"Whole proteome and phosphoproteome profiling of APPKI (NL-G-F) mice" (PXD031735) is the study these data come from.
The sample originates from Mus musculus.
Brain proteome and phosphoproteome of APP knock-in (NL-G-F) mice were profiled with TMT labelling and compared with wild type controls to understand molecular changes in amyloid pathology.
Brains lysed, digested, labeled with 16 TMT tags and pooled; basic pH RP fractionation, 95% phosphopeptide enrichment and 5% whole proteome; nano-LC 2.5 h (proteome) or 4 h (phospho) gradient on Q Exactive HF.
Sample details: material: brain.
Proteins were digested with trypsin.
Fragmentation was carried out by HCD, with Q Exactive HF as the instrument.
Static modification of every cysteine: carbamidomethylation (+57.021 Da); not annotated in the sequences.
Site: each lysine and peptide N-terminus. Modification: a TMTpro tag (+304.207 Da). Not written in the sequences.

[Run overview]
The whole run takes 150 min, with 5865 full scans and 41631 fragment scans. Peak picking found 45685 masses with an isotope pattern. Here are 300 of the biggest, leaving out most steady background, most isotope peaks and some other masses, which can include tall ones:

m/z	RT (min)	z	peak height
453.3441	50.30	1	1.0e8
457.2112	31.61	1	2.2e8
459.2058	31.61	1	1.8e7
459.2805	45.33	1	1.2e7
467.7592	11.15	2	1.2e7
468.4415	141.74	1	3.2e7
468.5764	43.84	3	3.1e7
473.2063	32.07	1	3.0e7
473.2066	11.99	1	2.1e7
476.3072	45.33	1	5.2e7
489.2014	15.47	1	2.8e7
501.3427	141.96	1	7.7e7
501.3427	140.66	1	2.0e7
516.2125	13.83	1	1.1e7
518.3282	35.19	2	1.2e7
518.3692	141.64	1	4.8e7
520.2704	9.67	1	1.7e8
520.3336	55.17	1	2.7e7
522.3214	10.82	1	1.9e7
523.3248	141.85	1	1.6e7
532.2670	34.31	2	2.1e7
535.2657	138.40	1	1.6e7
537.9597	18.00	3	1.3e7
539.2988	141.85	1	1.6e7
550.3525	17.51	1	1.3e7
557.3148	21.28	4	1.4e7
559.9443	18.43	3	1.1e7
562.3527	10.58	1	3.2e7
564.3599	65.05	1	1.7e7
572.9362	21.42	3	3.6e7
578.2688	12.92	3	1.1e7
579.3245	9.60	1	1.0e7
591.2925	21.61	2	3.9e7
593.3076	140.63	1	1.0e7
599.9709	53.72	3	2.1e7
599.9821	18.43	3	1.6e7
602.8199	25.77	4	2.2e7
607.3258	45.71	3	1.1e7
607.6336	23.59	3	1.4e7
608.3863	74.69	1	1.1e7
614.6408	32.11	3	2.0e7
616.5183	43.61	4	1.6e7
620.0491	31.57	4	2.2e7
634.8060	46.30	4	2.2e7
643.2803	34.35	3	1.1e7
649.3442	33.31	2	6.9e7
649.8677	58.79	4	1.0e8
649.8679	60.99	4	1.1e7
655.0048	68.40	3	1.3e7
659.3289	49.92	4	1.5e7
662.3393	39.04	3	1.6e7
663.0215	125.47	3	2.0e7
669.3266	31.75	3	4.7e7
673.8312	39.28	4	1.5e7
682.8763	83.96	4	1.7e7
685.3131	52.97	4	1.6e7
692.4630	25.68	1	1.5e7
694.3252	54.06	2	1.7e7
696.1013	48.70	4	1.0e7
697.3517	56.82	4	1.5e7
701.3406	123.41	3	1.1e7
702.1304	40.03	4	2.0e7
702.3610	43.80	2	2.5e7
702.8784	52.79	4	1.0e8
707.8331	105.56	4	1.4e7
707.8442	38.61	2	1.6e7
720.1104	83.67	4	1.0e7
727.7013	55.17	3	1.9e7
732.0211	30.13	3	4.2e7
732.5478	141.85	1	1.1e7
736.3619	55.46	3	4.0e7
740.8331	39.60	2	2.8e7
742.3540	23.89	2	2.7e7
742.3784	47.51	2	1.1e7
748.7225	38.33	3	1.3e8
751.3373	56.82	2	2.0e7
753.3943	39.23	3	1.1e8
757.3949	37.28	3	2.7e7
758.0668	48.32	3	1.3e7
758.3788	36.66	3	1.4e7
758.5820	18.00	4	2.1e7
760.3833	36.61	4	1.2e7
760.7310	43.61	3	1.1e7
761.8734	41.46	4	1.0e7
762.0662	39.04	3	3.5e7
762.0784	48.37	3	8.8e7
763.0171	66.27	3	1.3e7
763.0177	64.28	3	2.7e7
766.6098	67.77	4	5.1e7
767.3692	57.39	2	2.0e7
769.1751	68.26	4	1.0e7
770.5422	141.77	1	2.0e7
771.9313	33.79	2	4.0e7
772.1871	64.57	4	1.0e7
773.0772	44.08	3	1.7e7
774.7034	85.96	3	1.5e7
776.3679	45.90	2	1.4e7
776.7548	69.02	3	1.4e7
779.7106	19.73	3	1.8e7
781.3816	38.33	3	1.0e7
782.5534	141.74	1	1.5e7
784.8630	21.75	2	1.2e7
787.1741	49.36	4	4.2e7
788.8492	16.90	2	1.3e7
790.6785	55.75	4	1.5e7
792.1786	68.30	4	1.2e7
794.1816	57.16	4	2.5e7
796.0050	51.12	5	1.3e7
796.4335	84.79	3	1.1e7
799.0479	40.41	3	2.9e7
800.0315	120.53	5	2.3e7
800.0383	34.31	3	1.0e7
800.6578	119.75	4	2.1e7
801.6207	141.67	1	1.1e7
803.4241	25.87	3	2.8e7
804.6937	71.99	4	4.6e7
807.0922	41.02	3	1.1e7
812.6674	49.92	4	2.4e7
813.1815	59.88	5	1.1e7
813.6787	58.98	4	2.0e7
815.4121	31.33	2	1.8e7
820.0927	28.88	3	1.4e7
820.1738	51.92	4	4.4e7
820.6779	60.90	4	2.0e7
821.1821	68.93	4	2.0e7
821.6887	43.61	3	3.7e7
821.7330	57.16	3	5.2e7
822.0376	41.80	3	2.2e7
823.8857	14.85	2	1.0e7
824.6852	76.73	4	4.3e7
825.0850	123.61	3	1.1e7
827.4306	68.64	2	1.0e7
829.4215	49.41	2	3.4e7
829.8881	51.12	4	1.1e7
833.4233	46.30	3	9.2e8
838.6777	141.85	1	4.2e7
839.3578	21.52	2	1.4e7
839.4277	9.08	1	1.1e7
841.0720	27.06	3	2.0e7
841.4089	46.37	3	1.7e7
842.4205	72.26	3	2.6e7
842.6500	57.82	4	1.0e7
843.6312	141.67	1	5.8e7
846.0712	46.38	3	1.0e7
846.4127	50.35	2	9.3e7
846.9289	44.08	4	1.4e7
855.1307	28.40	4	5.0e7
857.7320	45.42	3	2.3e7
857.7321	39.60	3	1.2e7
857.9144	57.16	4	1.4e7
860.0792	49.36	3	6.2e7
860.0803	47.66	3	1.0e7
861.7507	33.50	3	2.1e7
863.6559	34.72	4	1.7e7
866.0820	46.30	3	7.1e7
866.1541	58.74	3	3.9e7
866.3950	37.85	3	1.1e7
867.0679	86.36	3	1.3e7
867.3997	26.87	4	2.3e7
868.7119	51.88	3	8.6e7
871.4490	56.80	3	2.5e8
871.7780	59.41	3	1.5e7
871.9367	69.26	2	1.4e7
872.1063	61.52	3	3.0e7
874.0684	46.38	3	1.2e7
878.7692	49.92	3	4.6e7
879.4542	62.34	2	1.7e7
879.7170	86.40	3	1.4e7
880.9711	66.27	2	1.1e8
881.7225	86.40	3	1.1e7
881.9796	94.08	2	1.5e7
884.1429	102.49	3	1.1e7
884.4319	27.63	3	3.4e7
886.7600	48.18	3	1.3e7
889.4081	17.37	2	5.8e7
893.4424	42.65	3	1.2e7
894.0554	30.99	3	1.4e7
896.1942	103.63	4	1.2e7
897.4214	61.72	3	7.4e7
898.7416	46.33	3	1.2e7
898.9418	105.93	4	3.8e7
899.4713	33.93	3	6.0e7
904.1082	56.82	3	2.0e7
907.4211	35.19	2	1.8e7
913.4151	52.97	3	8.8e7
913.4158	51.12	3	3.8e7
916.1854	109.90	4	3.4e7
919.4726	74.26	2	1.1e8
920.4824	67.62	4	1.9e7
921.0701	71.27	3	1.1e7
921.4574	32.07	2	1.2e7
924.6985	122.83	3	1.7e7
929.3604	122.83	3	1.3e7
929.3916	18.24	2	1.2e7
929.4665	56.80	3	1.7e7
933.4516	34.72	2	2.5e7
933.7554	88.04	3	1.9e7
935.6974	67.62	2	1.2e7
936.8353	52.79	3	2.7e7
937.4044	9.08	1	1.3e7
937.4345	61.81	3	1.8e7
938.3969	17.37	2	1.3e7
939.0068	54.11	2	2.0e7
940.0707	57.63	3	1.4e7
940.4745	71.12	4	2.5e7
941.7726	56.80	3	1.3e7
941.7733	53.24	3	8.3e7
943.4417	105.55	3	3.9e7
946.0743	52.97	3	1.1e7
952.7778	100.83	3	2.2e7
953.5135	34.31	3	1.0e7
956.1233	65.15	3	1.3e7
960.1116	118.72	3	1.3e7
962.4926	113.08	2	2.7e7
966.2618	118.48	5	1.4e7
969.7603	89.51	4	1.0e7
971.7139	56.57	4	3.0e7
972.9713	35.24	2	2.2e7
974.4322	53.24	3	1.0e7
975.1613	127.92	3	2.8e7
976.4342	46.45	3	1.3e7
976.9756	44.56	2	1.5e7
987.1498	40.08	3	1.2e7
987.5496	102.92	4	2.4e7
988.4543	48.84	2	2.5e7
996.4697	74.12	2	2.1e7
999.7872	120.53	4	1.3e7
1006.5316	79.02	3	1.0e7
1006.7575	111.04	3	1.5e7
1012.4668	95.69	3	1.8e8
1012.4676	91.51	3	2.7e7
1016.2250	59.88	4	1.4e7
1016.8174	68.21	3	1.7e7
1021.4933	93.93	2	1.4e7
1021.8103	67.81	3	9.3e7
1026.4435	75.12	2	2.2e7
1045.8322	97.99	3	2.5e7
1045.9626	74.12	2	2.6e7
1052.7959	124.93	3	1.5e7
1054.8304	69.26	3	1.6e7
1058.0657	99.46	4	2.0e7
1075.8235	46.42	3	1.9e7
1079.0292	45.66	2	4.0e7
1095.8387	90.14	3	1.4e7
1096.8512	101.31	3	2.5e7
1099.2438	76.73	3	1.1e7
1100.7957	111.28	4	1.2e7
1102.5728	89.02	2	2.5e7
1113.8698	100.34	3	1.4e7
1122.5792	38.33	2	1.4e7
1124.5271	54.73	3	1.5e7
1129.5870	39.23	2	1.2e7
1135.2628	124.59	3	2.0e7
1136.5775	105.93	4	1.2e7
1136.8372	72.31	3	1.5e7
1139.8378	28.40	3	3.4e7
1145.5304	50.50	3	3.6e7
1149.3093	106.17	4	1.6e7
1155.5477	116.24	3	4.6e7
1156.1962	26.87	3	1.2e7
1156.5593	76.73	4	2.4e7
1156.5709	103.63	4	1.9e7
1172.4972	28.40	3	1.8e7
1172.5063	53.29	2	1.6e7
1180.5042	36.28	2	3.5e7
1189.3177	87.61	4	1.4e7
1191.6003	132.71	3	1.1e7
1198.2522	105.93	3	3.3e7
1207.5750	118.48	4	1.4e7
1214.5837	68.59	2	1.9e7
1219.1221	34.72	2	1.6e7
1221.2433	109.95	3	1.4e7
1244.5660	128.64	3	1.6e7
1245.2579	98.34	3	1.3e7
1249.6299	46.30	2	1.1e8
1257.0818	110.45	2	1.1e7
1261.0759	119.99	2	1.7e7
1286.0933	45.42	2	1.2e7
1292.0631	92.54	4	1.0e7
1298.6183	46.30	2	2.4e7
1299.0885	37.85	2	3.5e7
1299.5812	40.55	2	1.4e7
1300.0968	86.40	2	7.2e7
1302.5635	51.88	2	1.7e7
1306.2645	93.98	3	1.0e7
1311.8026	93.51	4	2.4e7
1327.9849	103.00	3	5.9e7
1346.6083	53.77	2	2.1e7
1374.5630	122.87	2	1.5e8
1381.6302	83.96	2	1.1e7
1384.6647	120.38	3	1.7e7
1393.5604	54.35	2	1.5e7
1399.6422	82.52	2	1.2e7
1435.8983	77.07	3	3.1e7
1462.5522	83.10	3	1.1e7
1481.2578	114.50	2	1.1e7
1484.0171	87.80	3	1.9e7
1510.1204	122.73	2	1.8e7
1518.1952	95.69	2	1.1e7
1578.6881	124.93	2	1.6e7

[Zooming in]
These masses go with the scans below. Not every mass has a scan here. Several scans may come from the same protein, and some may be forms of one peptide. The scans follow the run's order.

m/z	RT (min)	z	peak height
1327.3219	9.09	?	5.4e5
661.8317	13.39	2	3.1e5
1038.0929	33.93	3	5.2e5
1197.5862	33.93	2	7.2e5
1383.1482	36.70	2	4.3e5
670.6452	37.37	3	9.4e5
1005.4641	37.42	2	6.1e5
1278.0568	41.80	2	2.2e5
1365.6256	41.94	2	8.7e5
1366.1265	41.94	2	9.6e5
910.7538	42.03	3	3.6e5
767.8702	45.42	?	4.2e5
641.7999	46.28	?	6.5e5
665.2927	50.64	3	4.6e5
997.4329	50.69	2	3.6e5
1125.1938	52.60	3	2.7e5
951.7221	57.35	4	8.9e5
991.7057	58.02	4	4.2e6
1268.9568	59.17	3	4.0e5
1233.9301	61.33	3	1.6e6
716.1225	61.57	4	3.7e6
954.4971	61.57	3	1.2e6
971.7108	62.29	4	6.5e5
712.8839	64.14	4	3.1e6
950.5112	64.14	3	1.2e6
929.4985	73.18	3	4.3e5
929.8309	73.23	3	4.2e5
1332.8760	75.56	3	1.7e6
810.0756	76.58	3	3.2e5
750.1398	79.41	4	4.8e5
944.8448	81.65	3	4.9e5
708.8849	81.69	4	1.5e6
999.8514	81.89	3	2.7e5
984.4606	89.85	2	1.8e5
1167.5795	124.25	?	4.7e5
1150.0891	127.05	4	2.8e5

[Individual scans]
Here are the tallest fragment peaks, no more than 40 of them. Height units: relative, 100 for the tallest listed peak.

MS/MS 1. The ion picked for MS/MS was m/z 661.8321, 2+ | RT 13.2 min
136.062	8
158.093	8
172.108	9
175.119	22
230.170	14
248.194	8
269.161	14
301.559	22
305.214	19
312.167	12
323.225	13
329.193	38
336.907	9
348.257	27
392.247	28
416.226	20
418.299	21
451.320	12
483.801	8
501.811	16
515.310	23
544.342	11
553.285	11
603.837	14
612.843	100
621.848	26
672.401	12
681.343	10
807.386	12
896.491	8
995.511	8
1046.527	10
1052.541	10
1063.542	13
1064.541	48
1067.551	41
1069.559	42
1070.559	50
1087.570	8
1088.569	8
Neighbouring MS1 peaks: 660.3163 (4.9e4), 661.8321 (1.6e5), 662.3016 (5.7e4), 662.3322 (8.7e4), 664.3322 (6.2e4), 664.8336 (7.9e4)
Fragment ions: 175.119 y1 +R, 329.193 y3 +PG, 416.226 y4 +S, 553.285 y5 +H, 681.343 y6 +Q, 418.299 b1 +L, 158.093 y1-NH3, 312.167 y3-NH3, 807.386 y8-H3PO4, 544.342 b3-H3PO4, 672.401 b4-H3PO4, 896.491 b6-H3PO4, 612.843 parent-H3PO4++, 305.214 cleaved tag
Match: LGS(ph)QHSPGR 0.99

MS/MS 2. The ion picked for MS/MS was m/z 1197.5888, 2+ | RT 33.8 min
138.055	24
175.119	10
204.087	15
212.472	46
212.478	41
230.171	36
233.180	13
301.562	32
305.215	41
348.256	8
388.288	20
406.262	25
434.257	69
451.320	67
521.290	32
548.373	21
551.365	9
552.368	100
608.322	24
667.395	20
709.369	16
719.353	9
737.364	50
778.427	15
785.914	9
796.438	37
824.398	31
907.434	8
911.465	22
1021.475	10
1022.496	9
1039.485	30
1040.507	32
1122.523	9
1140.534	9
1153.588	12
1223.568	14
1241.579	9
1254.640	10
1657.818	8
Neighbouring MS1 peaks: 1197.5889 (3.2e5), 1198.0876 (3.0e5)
Fragment ions: 451.320 y1 +K, 552.368 y2 +T, 667.395 y3 +D, 796.438 y4 +E, 911.465 y5 +D, 1040.507 y6 +E, 1153.588 y7 +I, 1254.640 y8 +T, 1657.818 y12, 434.257 b1 +E, 521.290 b2 +S, 608.322 b3 +S, 737.364 b4 +E, 824.398 b5 +S, 1039.485 b7 +TN, 1140.534 b8 +T, 1241.579 b9 +T, 778.427 y4-H2O, 1022.496 y6-H2O, 719.353 b4-H2O, 907.434 b6-H2O, 1021.475 b7-H2O, 1122.523 b8-H2O, 1223.568 b9-H2O, 406.262 a1, 709.369 a4, 305.215 cleaved tag
Match: ESSESTNTTIEDEDTK 0.99

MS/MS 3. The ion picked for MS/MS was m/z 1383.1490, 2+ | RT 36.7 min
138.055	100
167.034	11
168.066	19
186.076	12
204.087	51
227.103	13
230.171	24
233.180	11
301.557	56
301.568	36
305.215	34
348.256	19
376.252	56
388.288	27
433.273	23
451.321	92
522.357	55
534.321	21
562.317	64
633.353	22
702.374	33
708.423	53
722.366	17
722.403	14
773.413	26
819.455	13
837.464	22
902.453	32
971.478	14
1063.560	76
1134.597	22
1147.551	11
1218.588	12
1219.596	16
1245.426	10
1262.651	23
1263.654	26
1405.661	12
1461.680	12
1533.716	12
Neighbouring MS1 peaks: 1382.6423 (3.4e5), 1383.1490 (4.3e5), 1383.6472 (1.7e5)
Fragment ions: 451.321 y1 +K, 522.357 y2 +A, 708.423 y4 +GE, 837.464 y5 +E, 1063.560 y7 +PE, 1134.597 y8 +A, 1262.651 y10 +GA, 376.252 b1 +A, 433.273 b2 +G, 562.317 b3 +E, 633.353 b4 +A, 819.455 y5-H2O, 702.374 b5-H3PO4, 773.413 b6-H3PO4, 902.453 b7-H3PO4, 1147.551 b10-H3PO4, 1218.588 b11-H3PO4, 1461.680 b14-H3PO4, 348.256 a1, 534.321 a3, 227.103 internal-PE, 305.215 cleaved tag, 1219.596 b11-H3PO4 iso1, 1263.654 y10 iso1
Match: AGEAS(ph)AESTGAADGAAPEEGEAK isolated at M+1 0.95

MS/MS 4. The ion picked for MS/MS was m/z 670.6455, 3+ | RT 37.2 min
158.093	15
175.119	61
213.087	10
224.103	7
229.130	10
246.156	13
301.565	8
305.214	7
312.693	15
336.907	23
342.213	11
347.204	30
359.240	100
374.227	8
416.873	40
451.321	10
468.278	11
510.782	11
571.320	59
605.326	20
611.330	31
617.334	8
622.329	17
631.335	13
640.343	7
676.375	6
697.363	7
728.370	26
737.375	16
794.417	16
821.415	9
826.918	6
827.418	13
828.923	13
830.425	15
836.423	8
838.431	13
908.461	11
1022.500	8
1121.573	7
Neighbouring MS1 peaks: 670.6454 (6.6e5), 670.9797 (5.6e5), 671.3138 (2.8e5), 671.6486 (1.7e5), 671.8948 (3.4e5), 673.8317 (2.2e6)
Fragment ions: 175.119 y1 +R, 246.156 y2 +A, 359.240 y3 +L, 571.320 y5 +PD, 468.278 b1 +Y, 312.693 b2++ +R, 158.093 y1-NH3, 229.130 y2-NH3, 342.213 y3-NH3, 640.343 y6-H3PO4, 697.363 y7-H3PO4, 794.417 y8-H3PO4, 908.461 y10-H3PO4, 1022.500 y11-H3PO4, 1121.573 y12-H3PO4, 347.204 b3-H3PO4++, 510.782 b7-H3PO4++, 213.087 internal-PD, 305.214 cleaved tag
Match: YRS(ph)VNGGPGS(ph)PDLAR 0.99

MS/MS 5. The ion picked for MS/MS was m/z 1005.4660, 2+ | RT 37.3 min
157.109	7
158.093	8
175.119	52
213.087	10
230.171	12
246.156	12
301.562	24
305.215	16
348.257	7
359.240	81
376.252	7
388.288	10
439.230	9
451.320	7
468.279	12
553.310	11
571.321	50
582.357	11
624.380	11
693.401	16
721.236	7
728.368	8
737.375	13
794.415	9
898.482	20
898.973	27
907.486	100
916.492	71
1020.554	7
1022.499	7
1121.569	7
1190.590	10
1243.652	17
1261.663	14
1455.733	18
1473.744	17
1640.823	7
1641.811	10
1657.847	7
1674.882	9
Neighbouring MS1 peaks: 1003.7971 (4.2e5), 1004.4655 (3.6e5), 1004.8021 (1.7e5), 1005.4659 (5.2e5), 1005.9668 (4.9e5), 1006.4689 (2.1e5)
Same neutral mass as scan 4, at another charge and at about the same time. Shared peaks include that scan's b1, y1, y2, y3 and y5.
Fragment ions: 175.119 y1 +R, 246.156 y2 +A, 359.240 y3 +L, 571.321 y5 +PD, 468.279 b1 +Y, 624.380 b2 +R, 157.109 y1-H2O, 158.093 y1-NH3, 553.310 y5-H2O, 794.415 y8-H3PO4, 1022.499 y11-H3PO4, 1121.569 y12-H3PO4, 693.401 b3-H3PO4, 1020.554 b7-H3PO4, 305.215 cleaved tag
Match: YRS(ph)VNGGPGS(ph)PDLAR 0.99

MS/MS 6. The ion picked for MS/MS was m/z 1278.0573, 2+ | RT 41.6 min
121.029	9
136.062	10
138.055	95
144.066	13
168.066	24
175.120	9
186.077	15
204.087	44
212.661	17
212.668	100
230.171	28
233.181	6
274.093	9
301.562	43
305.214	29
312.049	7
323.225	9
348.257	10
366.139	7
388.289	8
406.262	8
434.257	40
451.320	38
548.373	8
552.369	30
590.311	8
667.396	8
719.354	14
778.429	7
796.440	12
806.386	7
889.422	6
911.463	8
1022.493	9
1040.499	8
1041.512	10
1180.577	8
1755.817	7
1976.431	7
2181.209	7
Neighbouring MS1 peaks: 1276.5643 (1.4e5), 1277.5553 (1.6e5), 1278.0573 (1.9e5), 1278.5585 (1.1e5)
Fragment ions: 451.320 y1 +K, 552.369 y2 +T, 667.396 y3 +D, 796.440 y4 +E, 911.463 y5 +D, 1040.499 y6 +E, 434.257 b1 +E, 778.429 y4-H2O, 1022.493 y6-H2O, 590.311 b3-H3PO4, 719.354 b4-H3PO4, 806.386 b5-H3PO4, 406.262 a1, 305.214 cleaved tag
Match: ESS(ph)ESTNT(ph)TIEDEDTK isolated at M+1 0.15 / ESS(ph)EST(ph)NTTIEDEDTK isolated at M+1 0.15 / ESSES(ph)TNT(ph)TIEDEDTK isolated at M+1 0.10 / ESSES(ph)T(ph)NTTIEDEDTK isolated at M+1 0.10

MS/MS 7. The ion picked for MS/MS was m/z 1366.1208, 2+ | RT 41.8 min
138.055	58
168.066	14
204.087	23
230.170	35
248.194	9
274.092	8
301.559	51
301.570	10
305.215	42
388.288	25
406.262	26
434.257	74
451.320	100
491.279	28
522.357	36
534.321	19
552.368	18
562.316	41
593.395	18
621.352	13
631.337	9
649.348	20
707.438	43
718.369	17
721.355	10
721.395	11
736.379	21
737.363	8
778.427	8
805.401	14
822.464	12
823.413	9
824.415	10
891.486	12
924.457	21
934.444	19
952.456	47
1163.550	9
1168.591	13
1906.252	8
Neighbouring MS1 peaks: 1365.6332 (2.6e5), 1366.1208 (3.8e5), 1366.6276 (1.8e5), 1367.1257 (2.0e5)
Fragment ions: 451.320 y1 +K, 522.357 y2 +A, 593.395 y3 +A, 707.438 y4 +N, 822.464 y5 +D, 434.257 b1 +E, 491.279 b2 +G, 562.316 b3 +A, 649.348 b4 +S, 736.379 b5 +S, 823.413 b6 +S, 952.456 b7 +E, 1163.550 b9 +PN, 891.486 y6-H3PO4, 1168.591 y8-H3PO4, 631.337 b4-H2O, 718.369 b5-H2O, 805.401 b6-H2O, 934.444 b7-H2O, 406.262 a1, 534.321 a3, 621.352 a4, 924.457 a7, 305.215 cleaved tag, 824.415 b6 iso1
Match: EGASSSEPNVSDYNS(ph)DNAAK isolated at M+1 0.98

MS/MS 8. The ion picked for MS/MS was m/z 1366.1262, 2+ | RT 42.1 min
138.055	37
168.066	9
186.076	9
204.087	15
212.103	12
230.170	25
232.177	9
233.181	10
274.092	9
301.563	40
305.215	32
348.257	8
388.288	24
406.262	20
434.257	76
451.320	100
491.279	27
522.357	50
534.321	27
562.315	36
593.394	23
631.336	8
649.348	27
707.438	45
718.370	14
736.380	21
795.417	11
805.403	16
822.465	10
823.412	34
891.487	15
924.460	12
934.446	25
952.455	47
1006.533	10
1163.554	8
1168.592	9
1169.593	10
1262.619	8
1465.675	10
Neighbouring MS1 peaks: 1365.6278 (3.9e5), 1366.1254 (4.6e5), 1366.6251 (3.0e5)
Fragment ions: 451.320 y1 +K, 522.357 y2 +A, 593.394 y3 +A, 707.438 y4 +N, 822.465 y5 +D, 434.257 b1 +E, 491.279 b2 +G, 562.315 b3 +A, 649.348 b4 +S, 736.380 b5 +S, 823.412 b6 +S, 952.455 b7 +E, 1163.554 b9 +PN, 1262.619 b10 +V, 891.487 y6-H3PO4, 1168.592 y8-H3PO4, 631.336 b4-H2O, 718.370 b5-H2O, 805.403 b6-H2O, 934.446 b7-H2O, 406.262 a1, 534.321 a3, 795.417 a6, 924.460 a7, 212.103 internal-PN, 305.215 cleaved tag, 1169.593 y8-H3PO4 iso1
Match: EGASSSEPNVSDYNS(ph)DNAAK isolated at M+1 0.98

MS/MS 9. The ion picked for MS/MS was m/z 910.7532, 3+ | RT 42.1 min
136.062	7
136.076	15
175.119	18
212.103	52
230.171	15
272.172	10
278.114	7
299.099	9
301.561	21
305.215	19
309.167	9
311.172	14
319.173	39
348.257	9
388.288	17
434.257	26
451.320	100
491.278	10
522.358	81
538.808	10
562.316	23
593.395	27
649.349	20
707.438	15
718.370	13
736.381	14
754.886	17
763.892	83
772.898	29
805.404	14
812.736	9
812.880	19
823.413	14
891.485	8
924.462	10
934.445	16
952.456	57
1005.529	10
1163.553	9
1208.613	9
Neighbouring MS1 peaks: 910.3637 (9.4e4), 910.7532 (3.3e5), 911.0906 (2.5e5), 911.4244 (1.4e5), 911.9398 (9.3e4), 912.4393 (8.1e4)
Fragment ions: 451.320 y1 +K, 522.358 y2 +A, 593.395 y3 +A, 707.438 y4 +N, 434.257 b1 +E, 491.278 b2 +G, 562.316 b3 +A, 649.349 b4 +S, 736.381 b5 +S, 823.413 b6 +S, 952.456 b7 +E, 1163.553 b9 +PN, 891.485 y6-H3PO4, 1005.529 y7-H3PO4, 718.370 b5-H2O, 805.404 b6-H2O, 934.445 b7-H2O, 924.462 a7, 212.103 internal-PN, 278.114 internal-YN, 311.172 internal-PNV, 136.076 imm(Y), 305.215 cleaved tag
Match: EGASSSEPNVSDYNS(ph)DNAAK 0.95

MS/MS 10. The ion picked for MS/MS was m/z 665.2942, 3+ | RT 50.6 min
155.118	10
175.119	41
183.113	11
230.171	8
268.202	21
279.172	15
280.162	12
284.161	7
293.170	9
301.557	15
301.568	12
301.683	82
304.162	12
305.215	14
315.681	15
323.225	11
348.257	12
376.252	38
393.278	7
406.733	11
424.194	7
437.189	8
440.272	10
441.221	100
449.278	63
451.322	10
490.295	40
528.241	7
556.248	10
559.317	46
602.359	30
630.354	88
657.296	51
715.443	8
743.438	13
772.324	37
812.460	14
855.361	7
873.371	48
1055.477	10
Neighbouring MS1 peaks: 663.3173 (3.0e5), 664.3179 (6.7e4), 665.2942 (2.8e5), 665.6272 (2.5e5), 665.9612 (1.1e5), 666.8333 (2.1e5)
Fragment ions: 175.119 y1 +R, 304.162 y2 +E, 441.221 y3 +H, 556.248 y4 +D, 772.324 y6 +DT, 873.371 y7 +T, 437.189 y7++, 376.252 b1 +A, 490.295 b2 +N, 657.296 b3 +S(ph), 424.194 y3-NH3, 855.361 y7-H2O, 1055.477 y9-H3PO4, 528.241 y9-H3PO4++, 559.317 b3-H3PO4, 630.354 b4-H3PO4, 743.438 b5-H3PO4, 348.257 a1, 305.215 cleaved tag
Match: ANS(ph)ALS(ph)LTDTDHER 0.98

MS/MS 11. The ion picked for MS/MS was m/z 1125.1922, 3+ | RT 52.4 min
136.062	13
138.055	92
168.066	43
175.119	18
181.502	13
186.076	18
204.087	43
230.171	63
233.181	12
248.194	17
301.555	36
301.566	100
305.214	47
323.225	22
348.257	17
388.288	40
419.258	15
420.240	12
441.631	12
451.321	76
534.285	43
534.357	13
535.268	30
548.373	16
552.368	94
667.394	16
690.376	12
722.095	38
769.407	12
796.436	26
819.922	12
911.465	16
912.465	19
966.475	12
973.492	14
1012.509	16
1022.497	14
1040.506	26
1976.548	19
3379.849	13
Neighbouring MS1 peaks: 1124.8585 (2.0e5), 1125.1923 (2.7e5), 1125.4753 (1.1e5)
Fragment ions: 451.321 y1 +K, 552.368 y2 +T, 667.394 y3 +D, 796.436 y4 +E, 911.465 y5 +D, 1040.506 y6 +E, 419.258 b1 +N, 534.285 b2 +D, 690.376 b4 +GV, 534.357 y2-H2O, 1022.497 y6-H2O, 305.214 cleaved tag, 912.465 y5 iso1
Match: NDGVKES(ph)S(ph)ESTNTTIEDEDTK isolated at M+2 0.10 / NDGVKESS(ph)ES(ph)TNTTIEDEDTK isolated at M+2 0.10 / NDGVKES(ph)SES(ph)TNTTIEDEDTK isolated at M+2 0.10 / NDGVKESS(ph)ESTNT(ph)TIEDEDTK isolated at M+2 0.05

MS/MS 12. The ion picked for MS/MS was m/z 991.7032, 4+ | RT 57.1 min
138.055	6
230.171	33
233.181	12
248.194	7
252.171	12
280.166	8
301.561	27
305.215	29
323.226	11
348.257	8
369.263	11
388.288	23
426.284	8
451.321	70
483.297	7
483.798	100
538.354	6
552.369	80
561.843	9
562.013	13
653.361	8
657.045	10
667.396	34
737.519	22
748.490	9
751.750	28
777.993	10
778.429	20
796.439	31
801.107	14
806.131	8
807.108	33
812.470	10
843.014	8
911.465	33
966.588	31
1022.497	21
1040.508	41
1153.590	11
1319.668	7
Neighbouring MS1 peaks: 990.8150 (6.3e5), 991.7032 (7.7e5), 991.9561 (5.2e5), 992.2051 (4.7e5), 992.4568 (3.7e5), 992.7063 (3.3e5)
Fragment ions: 451.321 y1 +K, 552.369 y2 +T, 667.396 y3 +D, 796.439 y4 +E, 911.465 y5 +D, 1040.508 y6 +E, 1153.590 y7 +I, 737.519 b1 +K, 369.263 b1++, 426.284 b2++ +N, 966.588 b3 +D, 483.798 b3++, 561.843 b5++ +GV, 777.993 b6++ +K, 562.013 b7+++ +E, 778.429 y4-H2O, 1022.497 y6-H2O, 305.215 cleaved tag
Match: KNDGVKES(ph)S(ph)ES(ph)T(ph)NTTIEDEDTK 0.20 / KNDGVKES(ph)S(ph)ES(ph)TNT(ph)TIEDEDTK 0.15 / KNDGVKES(ph)SES(ph)T(ph)NT(ph)TIEDEDTK 0.10 / KNDGVKES(ph)S(ph)EST(ph)NT(ph)TIEDEDTK 0.10

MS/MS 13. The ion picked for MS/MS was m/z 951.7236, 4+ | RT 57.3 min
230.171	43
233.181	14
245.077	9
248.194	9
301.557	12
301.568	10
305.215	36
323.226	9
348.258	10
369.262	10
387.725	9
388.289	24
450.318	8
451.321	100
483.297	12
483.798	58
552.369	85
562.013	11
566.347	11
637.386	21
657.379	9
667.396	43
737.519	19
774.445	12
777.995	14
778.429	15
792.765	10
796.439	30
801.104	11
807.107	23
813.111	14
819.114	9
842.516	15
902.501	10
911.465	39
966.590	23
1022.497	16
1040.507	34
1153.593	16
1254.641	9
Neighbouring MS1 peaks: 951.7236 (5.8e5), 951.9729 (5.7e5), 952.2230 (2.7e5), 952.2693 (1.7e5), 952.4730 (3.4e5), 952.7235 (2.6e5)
Fragment ions: 451.321 y1 +K, 552.369 y2 +T, 667.396 y3 +D, 796.439 y4 +E, 911.465 y5 +D, 1040.507 y6 +E, 1153.593 y7 +I, 1254.641 y8 +T, 737.519 b1 +K, 369.262 b1++, 966.590 b3 +ND, 483.798 b3++, 777.995 b6++ +GVK, 842.516 b7++ +E, 562.013 b7+++, 778.429 y4-H2O, 1022.497 y6-H2O, 245.077 internal-ED, 305.215 cleaved tag
Match: KNDGVKESS(ph)ES(ph)TNTTIEDEDTK 0.20 / KNDGVKES(ph)S(ph)ESTNTTIEDEDTK 0.15 / KNDGVKES(ph)SES(ph)TNTTIEDEDTK 0.15 / KNDGVKESS(ph)EST(ph)NTTIEDEDTK 0.10

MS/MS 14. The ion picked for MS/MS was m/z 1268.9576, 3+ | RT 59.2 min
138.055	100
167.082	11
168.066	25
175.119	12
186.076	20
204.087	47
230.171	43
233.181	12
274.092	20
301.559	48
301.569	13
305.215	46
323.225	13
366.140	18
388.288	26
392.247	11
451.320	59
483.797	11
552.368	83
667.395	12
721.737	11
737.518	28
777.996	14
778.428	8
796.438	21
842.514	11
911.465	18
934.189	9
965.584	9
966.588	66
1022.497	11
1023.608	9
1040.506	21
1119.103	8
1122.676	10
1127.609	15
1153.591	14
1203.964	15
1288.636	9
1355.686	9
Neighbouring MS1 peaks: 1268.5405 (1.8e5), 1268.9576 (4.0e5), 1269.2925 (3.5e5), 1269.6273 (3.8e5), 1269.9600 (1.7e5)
Fragment ions: 451.320 y1 +K, 552.368 y2 +T, 667.395 y3 +D, 796.438 y4 +E, 911.465 y5 +D, 1040.506 y6 +E, 1153.591 y7 +I, 1355.686 y9 +TT, 737.518 b1 +K, 966.588 b3 +ND, 483.797 b3++, 1023.608 b4 +G, 1122.676 b5 +V, 777.996 b6++ +K, 842.514 b7++ +E, 778.428 y4-H2O, 1022.497 y6-H2O, 305.215 cleaved tag
Match: KNDGVKES(ph)S(ph)ESTNTTIEDEDTK isolated at M+1 0.20 / KNDGVKESS(ph)ES(ph)TNTTIEDEDTK isolated at M+1 0.15 / KNDGVKES(ph)SES(ph)TNTTIEDEDTK isolated at M+1 0.15 / KNDGVKESSES(ph)T(ph)N(deam)TTIEDEDTK 0.10

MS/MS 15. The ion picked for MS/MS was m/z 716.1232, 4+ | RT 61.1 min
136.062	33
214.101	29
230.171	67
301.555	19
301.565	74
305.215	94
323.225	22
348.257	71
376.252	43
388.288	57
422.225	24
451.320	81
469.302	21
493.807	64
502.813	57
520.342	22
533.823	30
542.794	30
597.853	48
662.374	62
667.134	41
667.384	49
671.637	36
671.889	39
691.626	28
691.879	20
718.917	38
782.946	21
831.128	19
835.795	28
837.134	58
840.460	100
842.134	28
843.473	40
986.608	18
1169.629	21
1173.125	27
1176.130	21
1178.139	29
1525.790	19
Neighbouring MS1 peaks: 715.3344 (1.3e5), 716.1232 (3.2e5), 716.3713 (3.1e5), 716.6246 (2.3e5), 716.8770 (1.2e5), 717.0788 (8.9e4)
Fragment ions: 451.320 y1 +K, 376.252 b1 +A, 469.302 b3++ +KE, 533.823 b4++ +E, 597.853 b5++ +Q, 662.374 b6++ +E, 718.917 b7++ +L, 782.946 b8++ +Q, 840.460 b9++ +D, 520.342 y2-H3PO4, 422.225 y4-H3PO4++, 542.794 y6-H3PO4++, 348.257 a1, 691.626 parent-H3PO4++++, 305.215 cleaved tag, 691.879 parent-H3PO4++++ iso1
Match: AKEEQELQDIQS(ph)RS(ph)K 0.99

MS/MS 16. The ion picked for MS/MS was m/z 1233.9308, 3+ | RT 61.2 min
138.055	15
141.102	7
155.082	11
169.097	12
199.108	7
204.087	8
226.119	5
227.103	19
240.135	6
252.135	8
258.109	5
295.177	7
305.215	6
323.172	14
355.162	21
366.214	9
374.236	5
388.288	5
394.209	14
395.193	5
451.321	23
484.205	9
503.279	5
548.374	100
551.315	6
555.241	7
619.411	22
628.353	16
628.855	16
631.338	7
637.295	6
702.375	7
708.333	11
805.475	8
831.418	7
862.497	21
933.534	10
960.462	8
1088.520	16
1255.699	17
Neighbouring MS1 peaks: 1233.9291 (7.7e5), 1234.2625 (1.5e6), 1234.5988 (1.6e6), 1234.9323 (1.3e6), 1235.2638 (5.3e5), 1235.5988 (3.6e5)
Fragment ions: 451.321 y1 +K, 548.374 y2 +P, 619.411 y3 +A, 805.475 y5 +GE, 862.497 y6 +G, 933.534 y7 +A, 551.315 y9++ +PA, 1255.699 y11 +PG, 628.353 y11++, 366.214 y4-NH3++, 503.279 b2-H3PO4, 631.338 b4-H3PO4, 702.375 b5-H3PO4, 831.418 b6-H3PO4, 960.462 b7-H3PO4, 1088.520 b8-H3PO4, 141.102 internal-PA-CO, 155.082 internal-PG, 169.097 internal-PA, 199.108 internal-PE-CO, 226.119 internal-QP, 227.103 internal-PE, 240.135 internal-APA, 252.135 internal-PGP, 258.109 internal-EQ, 323.172 internal-APGP, 355.162 internal-EQP, 394.209 internal-PGPAA, 395.193 internal-PEPA, 484.205 internal-EEQP, 555.241 internal-PEQEA, 305.215 cleaved tag, 628.855 y11++ iso1
Match: S(ph)EGAAEEQPEPAPAPEQEAAAPGPAAGGEAPK 0.90

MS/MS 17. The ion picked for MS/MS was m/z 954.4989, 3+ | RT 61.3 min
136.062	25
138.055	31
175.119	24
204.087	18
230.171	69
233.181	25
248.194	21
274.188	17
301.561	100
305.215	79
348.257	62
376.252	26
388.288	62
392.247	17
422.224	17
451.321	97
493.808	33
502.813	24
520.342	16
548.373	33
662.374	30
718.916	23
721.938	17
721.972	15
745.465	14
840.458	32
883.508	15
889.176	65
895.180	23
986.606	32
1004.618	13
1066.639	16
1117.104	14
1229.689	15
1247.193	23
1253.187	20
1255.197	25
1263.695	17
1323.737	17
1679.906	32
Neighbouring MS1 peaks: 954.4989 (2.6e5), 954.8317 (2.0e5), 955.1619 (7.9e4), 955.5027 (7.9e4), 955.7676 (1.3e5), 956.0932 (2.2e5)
The same neutral mass as scan 15, in a different charge state and at about the same time. Shared peaks include scan 15's b1, b6++, b7++, b9++ and y1.
Fragment ions: 451.321 y1 +K, 376.252 b1 +A, 1066.639 b4 +KEE, 1323.737 b6 +QE, 662.374 b6++, 718.916 b7++ +L, 1679.906 b9 +QD, 840.458 b9++, 520.342 y2-H3PO4, 422.224 y4-H3PO4++, 348.257 a1, 305.215 cleaved tag
Match: AKEEQELQDIQS(ph)RS(ph)K 0.99

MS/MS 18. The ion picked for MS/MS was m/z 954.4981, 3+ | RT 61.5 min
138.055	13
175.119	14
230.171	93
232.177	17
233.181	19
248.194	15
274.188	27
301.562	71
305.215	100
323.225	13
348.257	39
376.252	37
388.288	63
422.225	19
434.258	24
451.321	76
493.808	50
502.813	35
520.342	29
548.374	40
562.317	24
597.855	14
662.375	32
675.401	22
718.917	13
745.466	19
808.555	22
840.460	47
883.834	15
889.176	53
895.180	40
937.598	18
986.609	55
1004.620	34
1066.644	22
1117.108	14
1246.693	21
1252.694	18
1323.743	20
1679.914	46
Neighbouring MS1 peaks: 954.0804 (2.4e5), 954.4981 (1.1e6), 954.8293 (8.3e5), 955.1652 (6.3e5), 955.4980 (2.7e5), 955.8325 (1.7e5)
Same precursor as scan 17 and at about the same time. Recurring here: scan 17's b1, b4, b6, b6++, b7++, b9, b9++ and y1.
Fragment ions: 451.321 y1 +K, 376.252 b1 +A, 808.555 b2 +K, 937.598 b3 +E, 1066.644 b4 +E, 597.855 b5++ +Q, 1323.743 b6 +E, 662.375 b6++, 718.917 b7++ +L, 1679.914 b9 +QD, 840.460 b9++, 520.342 y2-H3PO4, 422.225 y4-H3PO4++, 348.257 a1, 305.215 cleaved tag
Match: AKEEQELQDIQS(ph)RS(ph)K 0.99

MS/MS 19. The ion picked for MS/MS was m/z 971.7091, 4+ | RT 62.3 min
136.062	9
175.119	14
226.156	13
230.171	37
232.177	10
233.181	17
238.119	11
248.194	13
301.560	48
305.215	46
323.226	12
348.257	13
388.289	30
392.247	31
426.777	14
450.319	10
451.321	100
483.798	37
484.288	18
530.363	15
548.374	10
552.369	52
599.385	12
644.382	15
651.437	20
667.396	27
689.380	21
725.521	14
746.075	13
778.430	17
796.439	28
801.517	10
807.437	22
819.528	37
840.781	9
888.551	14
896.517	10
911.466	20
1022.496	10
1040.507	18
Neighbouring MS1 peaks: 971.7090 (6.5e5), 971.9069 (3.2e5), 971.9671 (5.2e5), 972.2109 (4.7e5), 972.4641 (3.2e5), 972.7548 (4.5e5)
Fragment ions: 451.321 y1 +K, 552.369 y2 +T, 667.396 y3 +D, 796.439 y4 +E, 911.466 y5 +D, 1040.507 y6 +E, 483.798 b3++ +KND, 778.430 y4-H2O, 1022.496 y6-H2O, 305.215 cleaved tag
Match: KNDGVKES(ph)S(ph)ES(ph)TNTTIEDEDTK 0.10 / KNDGVKES(ph)SES(ph)TNT(ph)TIEDEDTK 0.05 / KNDGVKES(ph)S(ph)ESTNT(ph)TIEDEDTK 0.05 / KNDGVKESS(ph)ES(ph)TNT(ph)TIEDEDTK 0.05

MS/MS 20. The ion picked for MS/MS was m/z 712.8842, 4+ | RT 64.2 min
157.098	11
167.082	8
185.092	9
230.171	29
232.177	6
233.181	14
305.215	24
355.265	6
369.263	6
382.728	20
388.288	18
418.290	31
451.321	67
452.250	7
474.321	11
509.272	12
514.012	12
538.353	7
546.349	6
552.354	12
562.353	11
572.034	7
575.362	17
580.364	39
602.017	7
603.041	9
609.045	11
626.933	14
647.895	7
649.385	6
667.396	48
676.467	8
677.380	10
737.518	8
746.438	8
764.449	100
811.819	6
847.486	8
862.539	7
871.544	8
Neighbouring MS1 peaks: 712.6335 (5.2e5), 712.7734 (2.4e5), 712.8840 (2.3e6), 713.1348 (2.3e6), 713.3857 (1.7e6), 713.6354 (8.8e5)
Fragment ions: 451.321 y1 +K, 580.364 y2 +E, 667.396 y3 +S, 764.449 y4 +P, 382.728 y4++, 737.518 b1 +K, 369.263 b1++, 562.353 y2-H2O, 649.385 y3-H2O, 746.438 y4-H2O, 847.486 y5-CH4SO, 626.933 b3-H3PO4++, 676.467 b4-H3PO4++, 157.098 internal-PS-CO, 167.082 internal-PS-H2O, 185.092 internal-PS, 305.215 cleaved tag
Match: KKT(ph)VS(ph)FSSM(ox)PSEK 0.35 / KKT(ph)VSFS(ph)SM(ox)PSEK 0.35 / KKT(ph)VSFSS(ph)M(ox)PSEK 0.30

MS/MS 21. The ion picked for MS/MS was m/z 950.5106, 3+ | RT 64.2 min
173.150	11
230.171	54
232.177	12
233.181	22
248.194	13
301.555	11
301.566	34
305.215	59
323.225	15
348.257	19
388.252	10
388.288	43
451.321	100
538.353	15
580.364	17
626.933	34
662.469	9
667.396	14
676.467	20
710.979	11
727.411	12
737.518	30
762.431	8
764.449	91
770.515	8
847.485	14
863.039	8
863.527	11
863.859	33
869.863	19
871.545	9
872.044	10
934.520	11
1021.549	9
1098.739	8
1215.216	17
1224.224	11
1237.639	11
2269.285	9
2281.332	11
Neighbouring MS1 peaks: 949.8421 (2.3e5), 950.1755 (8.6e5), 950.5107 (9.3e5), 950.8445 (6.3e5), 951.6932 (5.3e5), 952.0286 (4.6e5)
Fragment ions: 451.321 y1 +K, 580.364 y2 +E, 667.396 y3 +S, 764.449 y4 +P, 737.518 b1 +K, 847.485 y5-CH4SO, 934.520 y6-CH4SO, 626.933 b3-H3PO4++, 676.467 b4-H3PO4++, 305.215 cleaved tag
Match: KKT(ph)VSFS(ph)SM(ox)PSEK isolated at M+1 0.35 / KKT(ph)VS(ph)FSSM(ox)PSEK isolated at M+1 0.20 / KKT(ph)VSFSS(ph)M(ox)PSEK isolated at M+1 0.20

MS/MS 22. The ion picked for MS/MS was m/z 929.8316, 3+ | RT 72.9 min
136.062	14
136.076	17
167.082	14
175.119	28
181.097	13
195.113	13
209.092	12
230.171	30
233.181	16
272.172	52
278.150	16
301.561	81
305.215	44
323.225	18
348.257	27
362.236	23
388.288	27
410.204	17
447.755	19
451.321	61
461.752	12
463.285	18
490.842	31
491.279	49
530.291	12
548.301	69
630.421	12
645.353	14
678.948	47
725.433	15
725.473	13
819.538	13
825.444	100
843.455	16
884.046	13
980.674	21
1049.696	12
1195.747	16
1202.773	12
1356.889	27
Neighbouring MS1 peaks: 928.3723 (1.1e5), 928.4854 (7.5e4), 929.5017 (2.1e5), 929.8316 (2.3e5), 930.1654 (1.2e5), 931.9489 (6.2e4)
Fragment ions: 451.321 y1 +K, 980.674 y3 +PK, 490.842 y3++, 362.236 b1 +G, 491.279 b2 +E, 548.301 b3 +G, 645.353 b4 +P, 1049.696 y4-H3PO4, 630.421 y6-H3PO4++, 1356.889 y7-H3PO4, 678.948 y7-H3PO4++, 530.291 b3-H2O, 825.444 b6-H3PO4, 463.285 a2, 195.113 internal-PP, 410.204 internal-PPSQ, 305.215 cleaved tag
Match: GEGPPT(ph)PPSQPPLS(ph)PKK isolated at M+1 0.60 / GEGPPTPPS(ph)QPPLS(ph)PKK isolated at M+1 0.40

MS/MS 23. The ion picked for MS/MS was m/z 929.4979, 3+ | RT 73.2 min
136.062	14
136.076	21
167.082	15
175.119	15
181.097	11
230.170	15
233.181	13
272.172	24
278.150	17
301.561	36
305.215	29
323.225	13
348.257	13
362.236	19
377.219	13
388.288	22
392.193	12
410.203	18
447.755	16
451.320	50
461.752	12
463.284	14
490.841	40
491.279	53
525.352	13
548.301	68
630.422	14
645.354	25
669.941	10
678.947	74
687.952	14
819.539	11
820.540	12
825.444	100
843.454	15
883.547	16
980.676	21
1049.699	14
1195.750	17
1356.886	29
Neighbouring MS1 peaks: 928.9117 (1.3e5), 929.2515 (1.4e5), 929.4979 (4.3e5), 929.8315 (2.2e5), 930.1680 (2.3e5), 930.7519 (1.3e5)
Fragment ions: 451.320 y1 +K, 980.676 y3 +PK, 490.841 y3++, 362.236 b1 +G, 491.279 b2 +E, 548.301 b3 +G, 645.354 b4 +P, 1049.699 y4-H3PO4, 525.352 y4-H3PO4++, 630.422 y6-H3PO4++, 1356.886 y7-H3PO4, 678.947 y7-H3PO4++, 883.547 y11-H3PO4++, 825.444 b6-H3PO4, 463.284 a2, 410.203 internal-PPSQ, 305.215 cleaved tag
Match: GEGPPT(ph)PPSQPPLS(ph)PKK 0.90 / GEGPPTPPS(ph)QPPLS(ph)PKK 0.05

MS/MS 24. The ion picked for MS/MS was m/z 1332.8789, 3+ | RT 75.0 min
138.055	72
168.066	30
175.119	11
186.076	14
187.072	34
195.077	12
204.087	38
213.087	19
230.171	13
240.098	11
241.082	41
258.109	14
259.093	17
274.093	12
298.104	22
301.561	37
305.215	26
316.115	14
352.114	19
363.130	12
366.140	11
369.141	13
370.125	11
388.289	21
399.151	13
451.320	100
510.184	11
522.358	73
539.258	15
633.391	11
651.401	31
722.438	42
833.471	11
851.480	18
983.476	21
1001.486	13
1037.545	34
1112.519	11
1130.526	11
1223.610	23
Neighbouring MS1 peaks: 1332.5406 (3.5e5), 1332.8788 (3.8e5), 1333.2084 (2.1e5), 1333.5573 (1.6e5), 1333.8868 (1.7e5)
Fragment ions: none
Match: no confident match

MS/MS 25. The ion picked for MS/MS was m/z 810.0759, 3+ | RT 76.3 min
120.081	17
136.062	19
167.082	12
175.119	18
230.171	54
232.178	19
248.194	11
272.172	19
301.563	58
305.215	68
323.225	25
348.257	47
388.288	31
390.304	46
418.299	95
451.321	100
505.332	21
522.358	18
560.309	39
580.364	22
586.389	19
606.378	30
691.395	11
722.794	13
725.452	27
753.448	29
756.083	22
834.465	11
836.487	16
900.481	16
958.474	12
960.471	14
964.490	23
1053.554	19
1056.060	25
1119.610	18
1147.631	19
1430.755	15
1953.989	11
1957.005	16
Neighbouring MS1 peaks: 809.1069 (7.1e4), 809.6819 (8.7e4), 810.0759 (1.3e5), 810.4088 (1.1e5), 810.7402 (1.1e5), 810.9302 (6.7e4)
Fragment ions: 451.321 y1 +K, 580.364 y2 +E, 418.299 b1 +L, 505.332 b2 +S, 606.378 b3 +T, 753.448 b4 +F, 900.481 b5 +M(ox), 691.395 y3-NH3, 834.465 y5-H3PO4, 1119.610 y7-H3PO4, 560.309 y7-H3PO4++, 1430.755 y10-H3PO4, 836.487 b5-CH4SO, 1147.631 b8-CH4SO, 390.304 a1, 725.452 a4, 120.081 imm(F), 305.215 cleaved tag
Match: LSTFM(ox)PVDERGS(ph)QEK 0.99

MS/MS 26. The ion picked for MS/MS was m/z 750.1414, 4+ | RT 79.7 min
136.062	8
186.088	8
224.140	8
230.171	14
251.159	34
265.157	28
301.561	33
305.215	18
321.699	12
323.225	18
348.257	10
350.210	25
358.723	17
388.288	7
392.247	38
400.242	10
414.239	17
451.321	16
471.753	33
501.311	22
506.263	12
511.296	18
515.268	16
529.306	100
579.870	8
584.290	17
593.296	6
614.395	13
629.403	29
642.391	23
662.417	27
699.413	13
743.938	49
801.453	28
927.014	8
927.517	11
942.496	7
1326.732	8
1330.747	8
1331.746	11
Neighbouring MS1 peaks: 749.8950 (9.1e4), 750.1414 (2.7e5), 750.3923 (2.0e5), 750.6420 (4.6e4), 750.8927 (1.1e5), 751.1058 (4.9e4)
Fragment ions: 451.321 y1 +K, 662.417 y3 +PN, 579.870 y7++, 629.403 y8++ +V, 743.938 y11++ +GGD, 392.247 b1 +S, 529.306 b2 +H, 265.157 b2++, 642.391 b3 +L, 321.699 b3++, 699.413 b4 +G, 350.210 b4++, 414.239 b5++ +Q, 942.496 b6 +N(deam), 471.753 b6++, 511.296 b2-H2O, 506.263 b7-H3PO4++, 593.296 b9-H3PO4++, 501.311 a2, 614.395 a3, 186.088 internal-GQ, 305.215 cleaved tag
Match: SHLGQN(deam)S(ph)SSLNGGDVINLRPNK isolated at M+1 0.90

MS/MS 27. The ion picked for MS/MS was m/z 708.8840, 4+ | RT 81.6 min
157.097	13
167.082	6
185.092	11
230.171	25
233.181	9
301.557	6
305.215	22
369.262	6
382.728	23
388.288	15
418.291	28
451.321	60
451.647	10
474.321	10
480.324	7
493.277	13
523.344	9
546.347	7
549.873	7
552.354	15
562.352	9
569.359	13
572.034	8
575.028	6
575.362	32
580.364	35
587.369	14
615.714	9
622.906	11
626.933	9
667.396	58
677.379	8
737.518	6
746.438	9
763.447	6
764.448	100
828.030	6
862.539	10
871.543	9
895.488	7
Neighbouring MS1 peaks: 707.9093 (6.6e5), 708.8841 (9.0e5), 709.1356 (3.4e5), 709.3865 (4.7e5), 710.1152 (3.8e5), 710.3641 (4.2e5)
Fragment ions: 451.321 y1 +K, 580.364 y2 +E, 667.396 y3 +S, 764.448 y4 +P, 382.728 y4++, 895.488 y5 +M, 737.518 b1 +K, 369.262 b1++, 562.352 y2-H2O, 746.438 y4-H2O, 626.933 b3-H3PO4++, 157.097 internal-PS-CO, 167.082 internal-PS-H2O, 185.092 internal-PS, 305.215 cleaved tag
Match: KKT(ph)VS(ph)FSSMPSEK 0.35 / KKT(ph)VSFS(ph)SMPSEK 0.25 / KKT(ph)VSFSS(ph)MPSEK 0.25

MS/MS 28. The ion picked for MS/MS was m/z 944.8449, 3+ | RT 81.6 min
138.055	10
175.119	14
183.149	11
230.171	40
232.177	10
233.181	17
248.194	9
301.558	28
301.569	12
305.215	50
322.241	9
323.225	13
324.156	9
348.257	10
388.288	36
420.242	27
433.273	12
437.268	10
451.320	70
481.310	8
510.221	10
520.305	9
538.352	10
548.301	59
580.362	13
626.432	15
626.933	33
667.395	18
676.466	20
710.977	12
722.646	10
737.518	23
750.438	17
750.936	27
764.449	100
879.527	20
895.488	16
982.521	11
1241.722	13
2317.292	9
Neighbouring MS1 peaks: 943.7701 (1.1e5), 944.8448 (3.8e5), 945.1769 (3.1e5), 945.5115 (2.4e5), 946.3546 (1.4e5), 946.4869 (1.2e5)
Fragment ions: 451.320 y1 +K, 580.362 y2 +E, 667.395 y3 +S, 764.449 y4 +P, 895.488 y5 +M, 982.521 y6 +S, 737.518 b1 +K, 626.933 b3-H3PO4++, 676.466 b4-H3PO4++, 305.215 cleaved tag
Match: KKT(ph)VSFS(ph)SMPSEK 0.55 / KKT(ph)VS(ph)FSSMPSEK 0.40

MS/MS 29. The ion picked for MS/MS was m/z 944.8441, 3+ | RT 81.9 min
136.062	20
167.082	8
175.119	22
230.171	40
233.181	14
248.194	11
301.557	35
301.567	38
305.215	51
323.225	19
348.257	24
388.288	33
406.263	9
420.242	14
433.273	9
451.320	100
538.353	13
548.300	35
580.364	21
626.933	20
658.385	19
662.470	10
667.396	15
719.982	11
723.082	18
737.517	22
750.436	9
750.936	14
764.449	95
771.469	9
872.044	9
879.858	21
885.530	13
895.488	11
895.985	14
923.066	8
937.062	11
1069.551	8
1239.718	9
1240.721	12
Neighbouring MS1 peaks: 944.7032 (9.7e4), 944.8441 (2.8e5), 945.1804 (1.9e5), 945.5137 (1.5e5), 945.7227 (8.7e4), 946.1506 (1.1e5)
Fragment ions: 451.320 y1 +K, 580.364 y2 +E, 667.396 y3 +S, 764.449 y4 +P, 895.488 y5 +M, 737.517 b1 +K, 626.933 b3-H3PO4++, 719.982 b5-H3PO4++, 305.215 cleaved tag
Match: KKT(ph)VSFSS(ph)MPSEK 0.35 / KKT(ph)VSFS(ph)SMPSEK 0.35 / KKT(ph)VS(ph)FSSMPSEK 0.25

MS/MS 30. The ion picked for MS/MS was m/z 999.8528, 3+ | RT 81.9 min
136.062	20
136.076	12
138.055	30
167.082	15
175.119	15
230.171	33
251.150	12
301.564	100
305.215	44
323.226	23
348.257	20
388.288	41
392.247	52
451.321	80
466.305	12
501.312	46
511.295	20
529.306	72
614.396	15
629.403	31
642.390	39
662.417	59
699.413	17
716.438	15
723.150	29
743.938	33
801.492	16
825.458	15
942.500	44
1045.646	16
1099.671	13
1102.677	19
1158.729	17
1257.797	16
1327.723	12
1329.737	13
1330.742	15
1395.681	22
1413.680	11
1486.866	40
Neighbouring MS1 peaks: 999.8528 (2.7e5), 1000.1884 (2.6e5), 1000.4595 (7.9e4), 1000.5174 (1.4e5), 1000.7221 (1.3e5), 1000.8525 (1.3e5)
Fragment ions: 451.321 y1 +K, 662.417 y3 +PN, 466.305 y5++ +LR, 1045.646 y6 +N, 1158.729 y7 +I, 1257.797 y8 +V, 629.403 y8++, 1486.866 y11 +GGD, 743.938 y11++, 392.247 b1 +S, 529.306 b2 +H, 642.390 b3 +L, 699.413 b4 +G, 801.492 y4-NH3, 511.295 b2-H2O, 501.312 a2, 614.396 a3, 251.150 internal-HL, 305.215 cleaved tag
Match: SHLGQNS(ph)SSLN(deam)GGDVINLRPNK isolated at M+1 0.75 / SHLGQN(deam)S(ph)SSLNGGDVINLRPNK isolated at M+1 0.15

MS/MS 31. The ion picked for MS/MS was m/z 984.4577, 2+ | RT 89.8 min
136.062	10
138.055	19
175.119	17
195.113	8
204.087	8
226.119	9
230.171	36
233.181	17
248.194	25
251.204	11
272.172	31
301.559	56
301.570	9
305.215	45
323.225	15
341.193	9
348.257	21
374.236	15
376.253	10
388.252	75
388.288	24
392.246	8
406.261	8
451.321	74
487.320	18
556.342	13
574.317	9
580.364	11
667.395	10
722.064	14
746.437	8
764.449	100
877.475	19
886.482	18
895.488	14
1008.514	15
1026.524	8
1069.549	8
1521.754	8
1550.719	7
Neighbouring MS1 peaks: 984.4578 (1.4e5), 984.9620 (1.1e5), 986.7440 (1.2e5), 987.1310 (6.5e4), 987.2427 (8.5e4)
Fragment ions: 451.321 y1 +K, 580.364 y2 +E, 667.395 y3 +S, 764.449 y4 +P, 895.488 y5 +M, 1069.549 y7 +SS, 746.437 y4-H2O, 877.475 y5-H2O, 487.320 b2-H3PO4, 305.215 cleaved tag
Match: T(ph)VS(ph)FSSMPSEK 0.85

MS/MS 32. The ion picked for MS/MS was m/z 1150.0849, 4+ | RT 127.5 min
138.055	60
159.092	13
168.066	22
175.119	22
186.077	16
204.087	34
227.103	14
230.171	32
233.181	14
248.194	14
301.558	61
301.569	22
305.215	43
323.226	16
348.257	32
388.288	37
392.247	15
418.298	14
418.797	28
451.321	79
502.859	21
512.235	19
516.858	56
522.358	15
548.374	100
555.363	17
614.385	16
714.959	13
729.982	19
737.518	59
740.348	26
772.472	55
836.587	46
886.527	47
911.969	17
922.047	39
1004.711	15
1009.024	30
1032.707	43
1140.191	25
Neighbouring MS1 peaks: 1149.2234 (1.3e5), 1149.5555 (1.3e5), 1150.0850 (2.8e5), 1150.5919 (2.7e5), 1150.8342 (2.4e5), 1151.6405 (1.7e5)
Fragment ions: 451.321 y1 +K, 548.374 y2 +P, 555.363 y4++ +EK, 737.518 b1 +K, 836.587 b2 +V, 418.797 b2++, 1032.707 b4 +PV, 516.858 b4++, 714.959 b8++, 772.472 b9++ +D, 886.527 b11++ +LD, 922.047 b12++ +A, 1004.711 a4, 227.103 internal-PE, 512.235 internal-PEGLD, 159.092 imm(W), 305.215 cleaved tag
Match: KVPVPEGLDLDAWINEPPS(ph)DS(ph)ESEDEKPK 0.30 / KVPVPEGLDLDAWINEPPS(ph)DSES(ph)EDEKPK 0.30 / KVPVPEGLDLDAWINEPPSDS(ph)ES(ph)EDEKPK 0.25

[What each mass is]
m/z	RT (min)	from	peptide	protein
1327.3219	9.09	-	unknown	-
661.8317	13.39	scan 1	LGS(ph)QHSPGR	Abi1
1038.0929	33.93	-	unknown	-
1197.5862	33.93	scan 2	ESSESTNTTIEDEDTK	Camk2a
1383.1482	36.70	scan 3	AGEAS(ph)AESTGAADGAAPEEGEAK isolated at M+1	Basp1
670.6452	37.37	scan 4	YRS(ph)VNGGPGS(ph)PDLAR	Pcdh7
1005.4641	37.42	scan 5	YRS(ph)VNGGPGS(ph)PDLAR	Pcdh7
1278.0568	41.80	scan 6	ESS(ph)ESTNT(ph)TIEDEDTK isolated at M+1 (only a guess)	Camk2a, if the peptide is right
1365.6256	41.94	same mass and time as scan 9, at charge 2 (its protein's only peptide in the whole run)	EGASSSEPNVSDYNS(ph)DNAAK	Dgkg (rests on one peptide)
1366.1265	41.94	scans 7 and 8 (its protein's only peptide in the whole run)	EGASSSEPNVSDYNS(ph)DNAAK isolated at M+1	Dgkg (rests on one peptide)
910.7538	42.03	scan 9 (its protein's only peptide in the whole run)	EGASSSEPNVSDYNS(ph)DNAAK	Dgkg (rests on one peptide)
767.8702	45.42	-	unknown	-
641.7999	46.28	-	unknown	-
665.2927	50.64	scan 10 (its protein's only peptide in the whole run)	ANS(ph)ALS(ph)LTDTDHER	Tenm1 (rests on one peptide)
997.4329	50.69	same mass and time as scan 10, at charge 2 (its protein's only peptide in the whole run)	ANS(ph)ALS(ph)LTDTDHER	Tenm1 (rests on one peptide)
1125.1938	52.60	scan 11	NDGVKES(ph)S(ph)ESTNTTIEDEDTK isolated at M+2 (only a guess)	Camk2a, if the peptide is right
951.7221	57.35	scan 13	KNDGVKESS(ph)ES(ph)TNTTIEDEDTK (only a guess)	Camk2a, if the peptide is right
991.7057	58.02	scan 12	KNDGVKES(ph)S(ph)ES(ph)T(ph)NTTIEDEDTK (only a guess)	Camk2a, if the peptide is right
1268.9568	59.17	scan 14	KNDGVKES(ph)S(ph)ESTNTTIEDEDTK isolated at M+1 (only a guess)	Camk2a, if the peptide is right
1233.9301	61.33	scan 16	S(ph)EGAAEEQPEPAPAPEQEAAAPGPAAGGEAPK	Basp1
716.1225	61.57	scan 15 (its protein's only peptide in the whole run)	AKEEQELQDIQS(ph)RS(ph)K	Gpm6b (rests on one peptide)
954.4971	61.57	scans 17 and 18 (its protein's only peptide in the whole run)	AKEEQELQDIQS(ph)RS(ph)K	Gpm6b (rests on one peptide)
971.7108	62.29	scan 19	KNDGVKES(ph)S(ph)ES(ph)TNTTIEDEDTK (only a guess)	Camk2a, if the peptide is right
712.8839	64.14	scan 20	KKT(ph)VS(ph)FSSM(ox)PSEK (site uncertain)	Plcl1
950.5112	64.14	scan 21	KKT(ph)VSFS(ph)SM(ox)PSEK isolated at M+1 (only a guess)	Plcl1, if the peptide is right
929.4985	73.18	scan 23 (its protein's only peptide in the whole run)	GEGPPT(ph)PPSQPPLS(ph)PKK (site uncertain)	Inpp5d (rests on one peptide)
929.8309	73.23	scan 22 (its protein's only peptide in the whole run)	GEGPPT(ph)PPSQPPLS(ph)PKK isolated at M+1 (site uncertain)	Inpp5d (rests on one peptide)
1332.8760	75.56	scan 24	unknown	-
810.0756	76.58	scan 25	LSTFM(ox)PVDERGS(ph)QEK	Pcdh7
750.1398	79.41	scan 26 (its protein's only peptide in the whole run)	SHLGQN(deam)S(ph)SSLNGGDVINLRPNK isolated at M+1	Rab23 (rests on one peptide)
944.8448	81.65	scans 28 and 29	KKT(ph)VSFS(ph)SMPSEK (site uncertain)	Plcl1
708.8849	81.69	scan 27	KKT(ph)VS(ph)FSSMPSEK (site uncertain)	Plcl1
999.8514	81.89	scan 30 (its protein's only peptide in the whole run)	SHLGQNS(ph)SSLN(deam)GGDVINLRPNK isolated at M+1 (uncertain)	Rab23 (rests on one peptide)
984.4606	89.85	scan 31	T(ph)VS(ph)FSSMPSEK	Plcl1
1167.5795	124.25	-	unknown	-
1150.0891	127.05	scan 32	KVPVPEGLDLDAWINEPPS(ph)DS(ph)ESEDEKPK (site uncertain)	Ap3d1

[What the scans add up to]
- Scans 3 and 16: 2 peptides of Brain acid soluble protein 1 (Basp1, Q91XV3). These scans cover residues 92-146 of its 226 residues.
- Scans 4, 5 and 25: 2 peptides of Protocadherin 7 (Pcdh7, A0A0A6YY83). These scans cover residues 980-994 and 1174-1188 of its 1255 residues.
- Scans 20, 27, 28, 29 and 31: 2 peptides of Inactive phospholipase C-like protein 1 (Plcl1, Q3USB7). These scans cover residues 92-104 of its 1096 residues. Scan 21 may belong here too.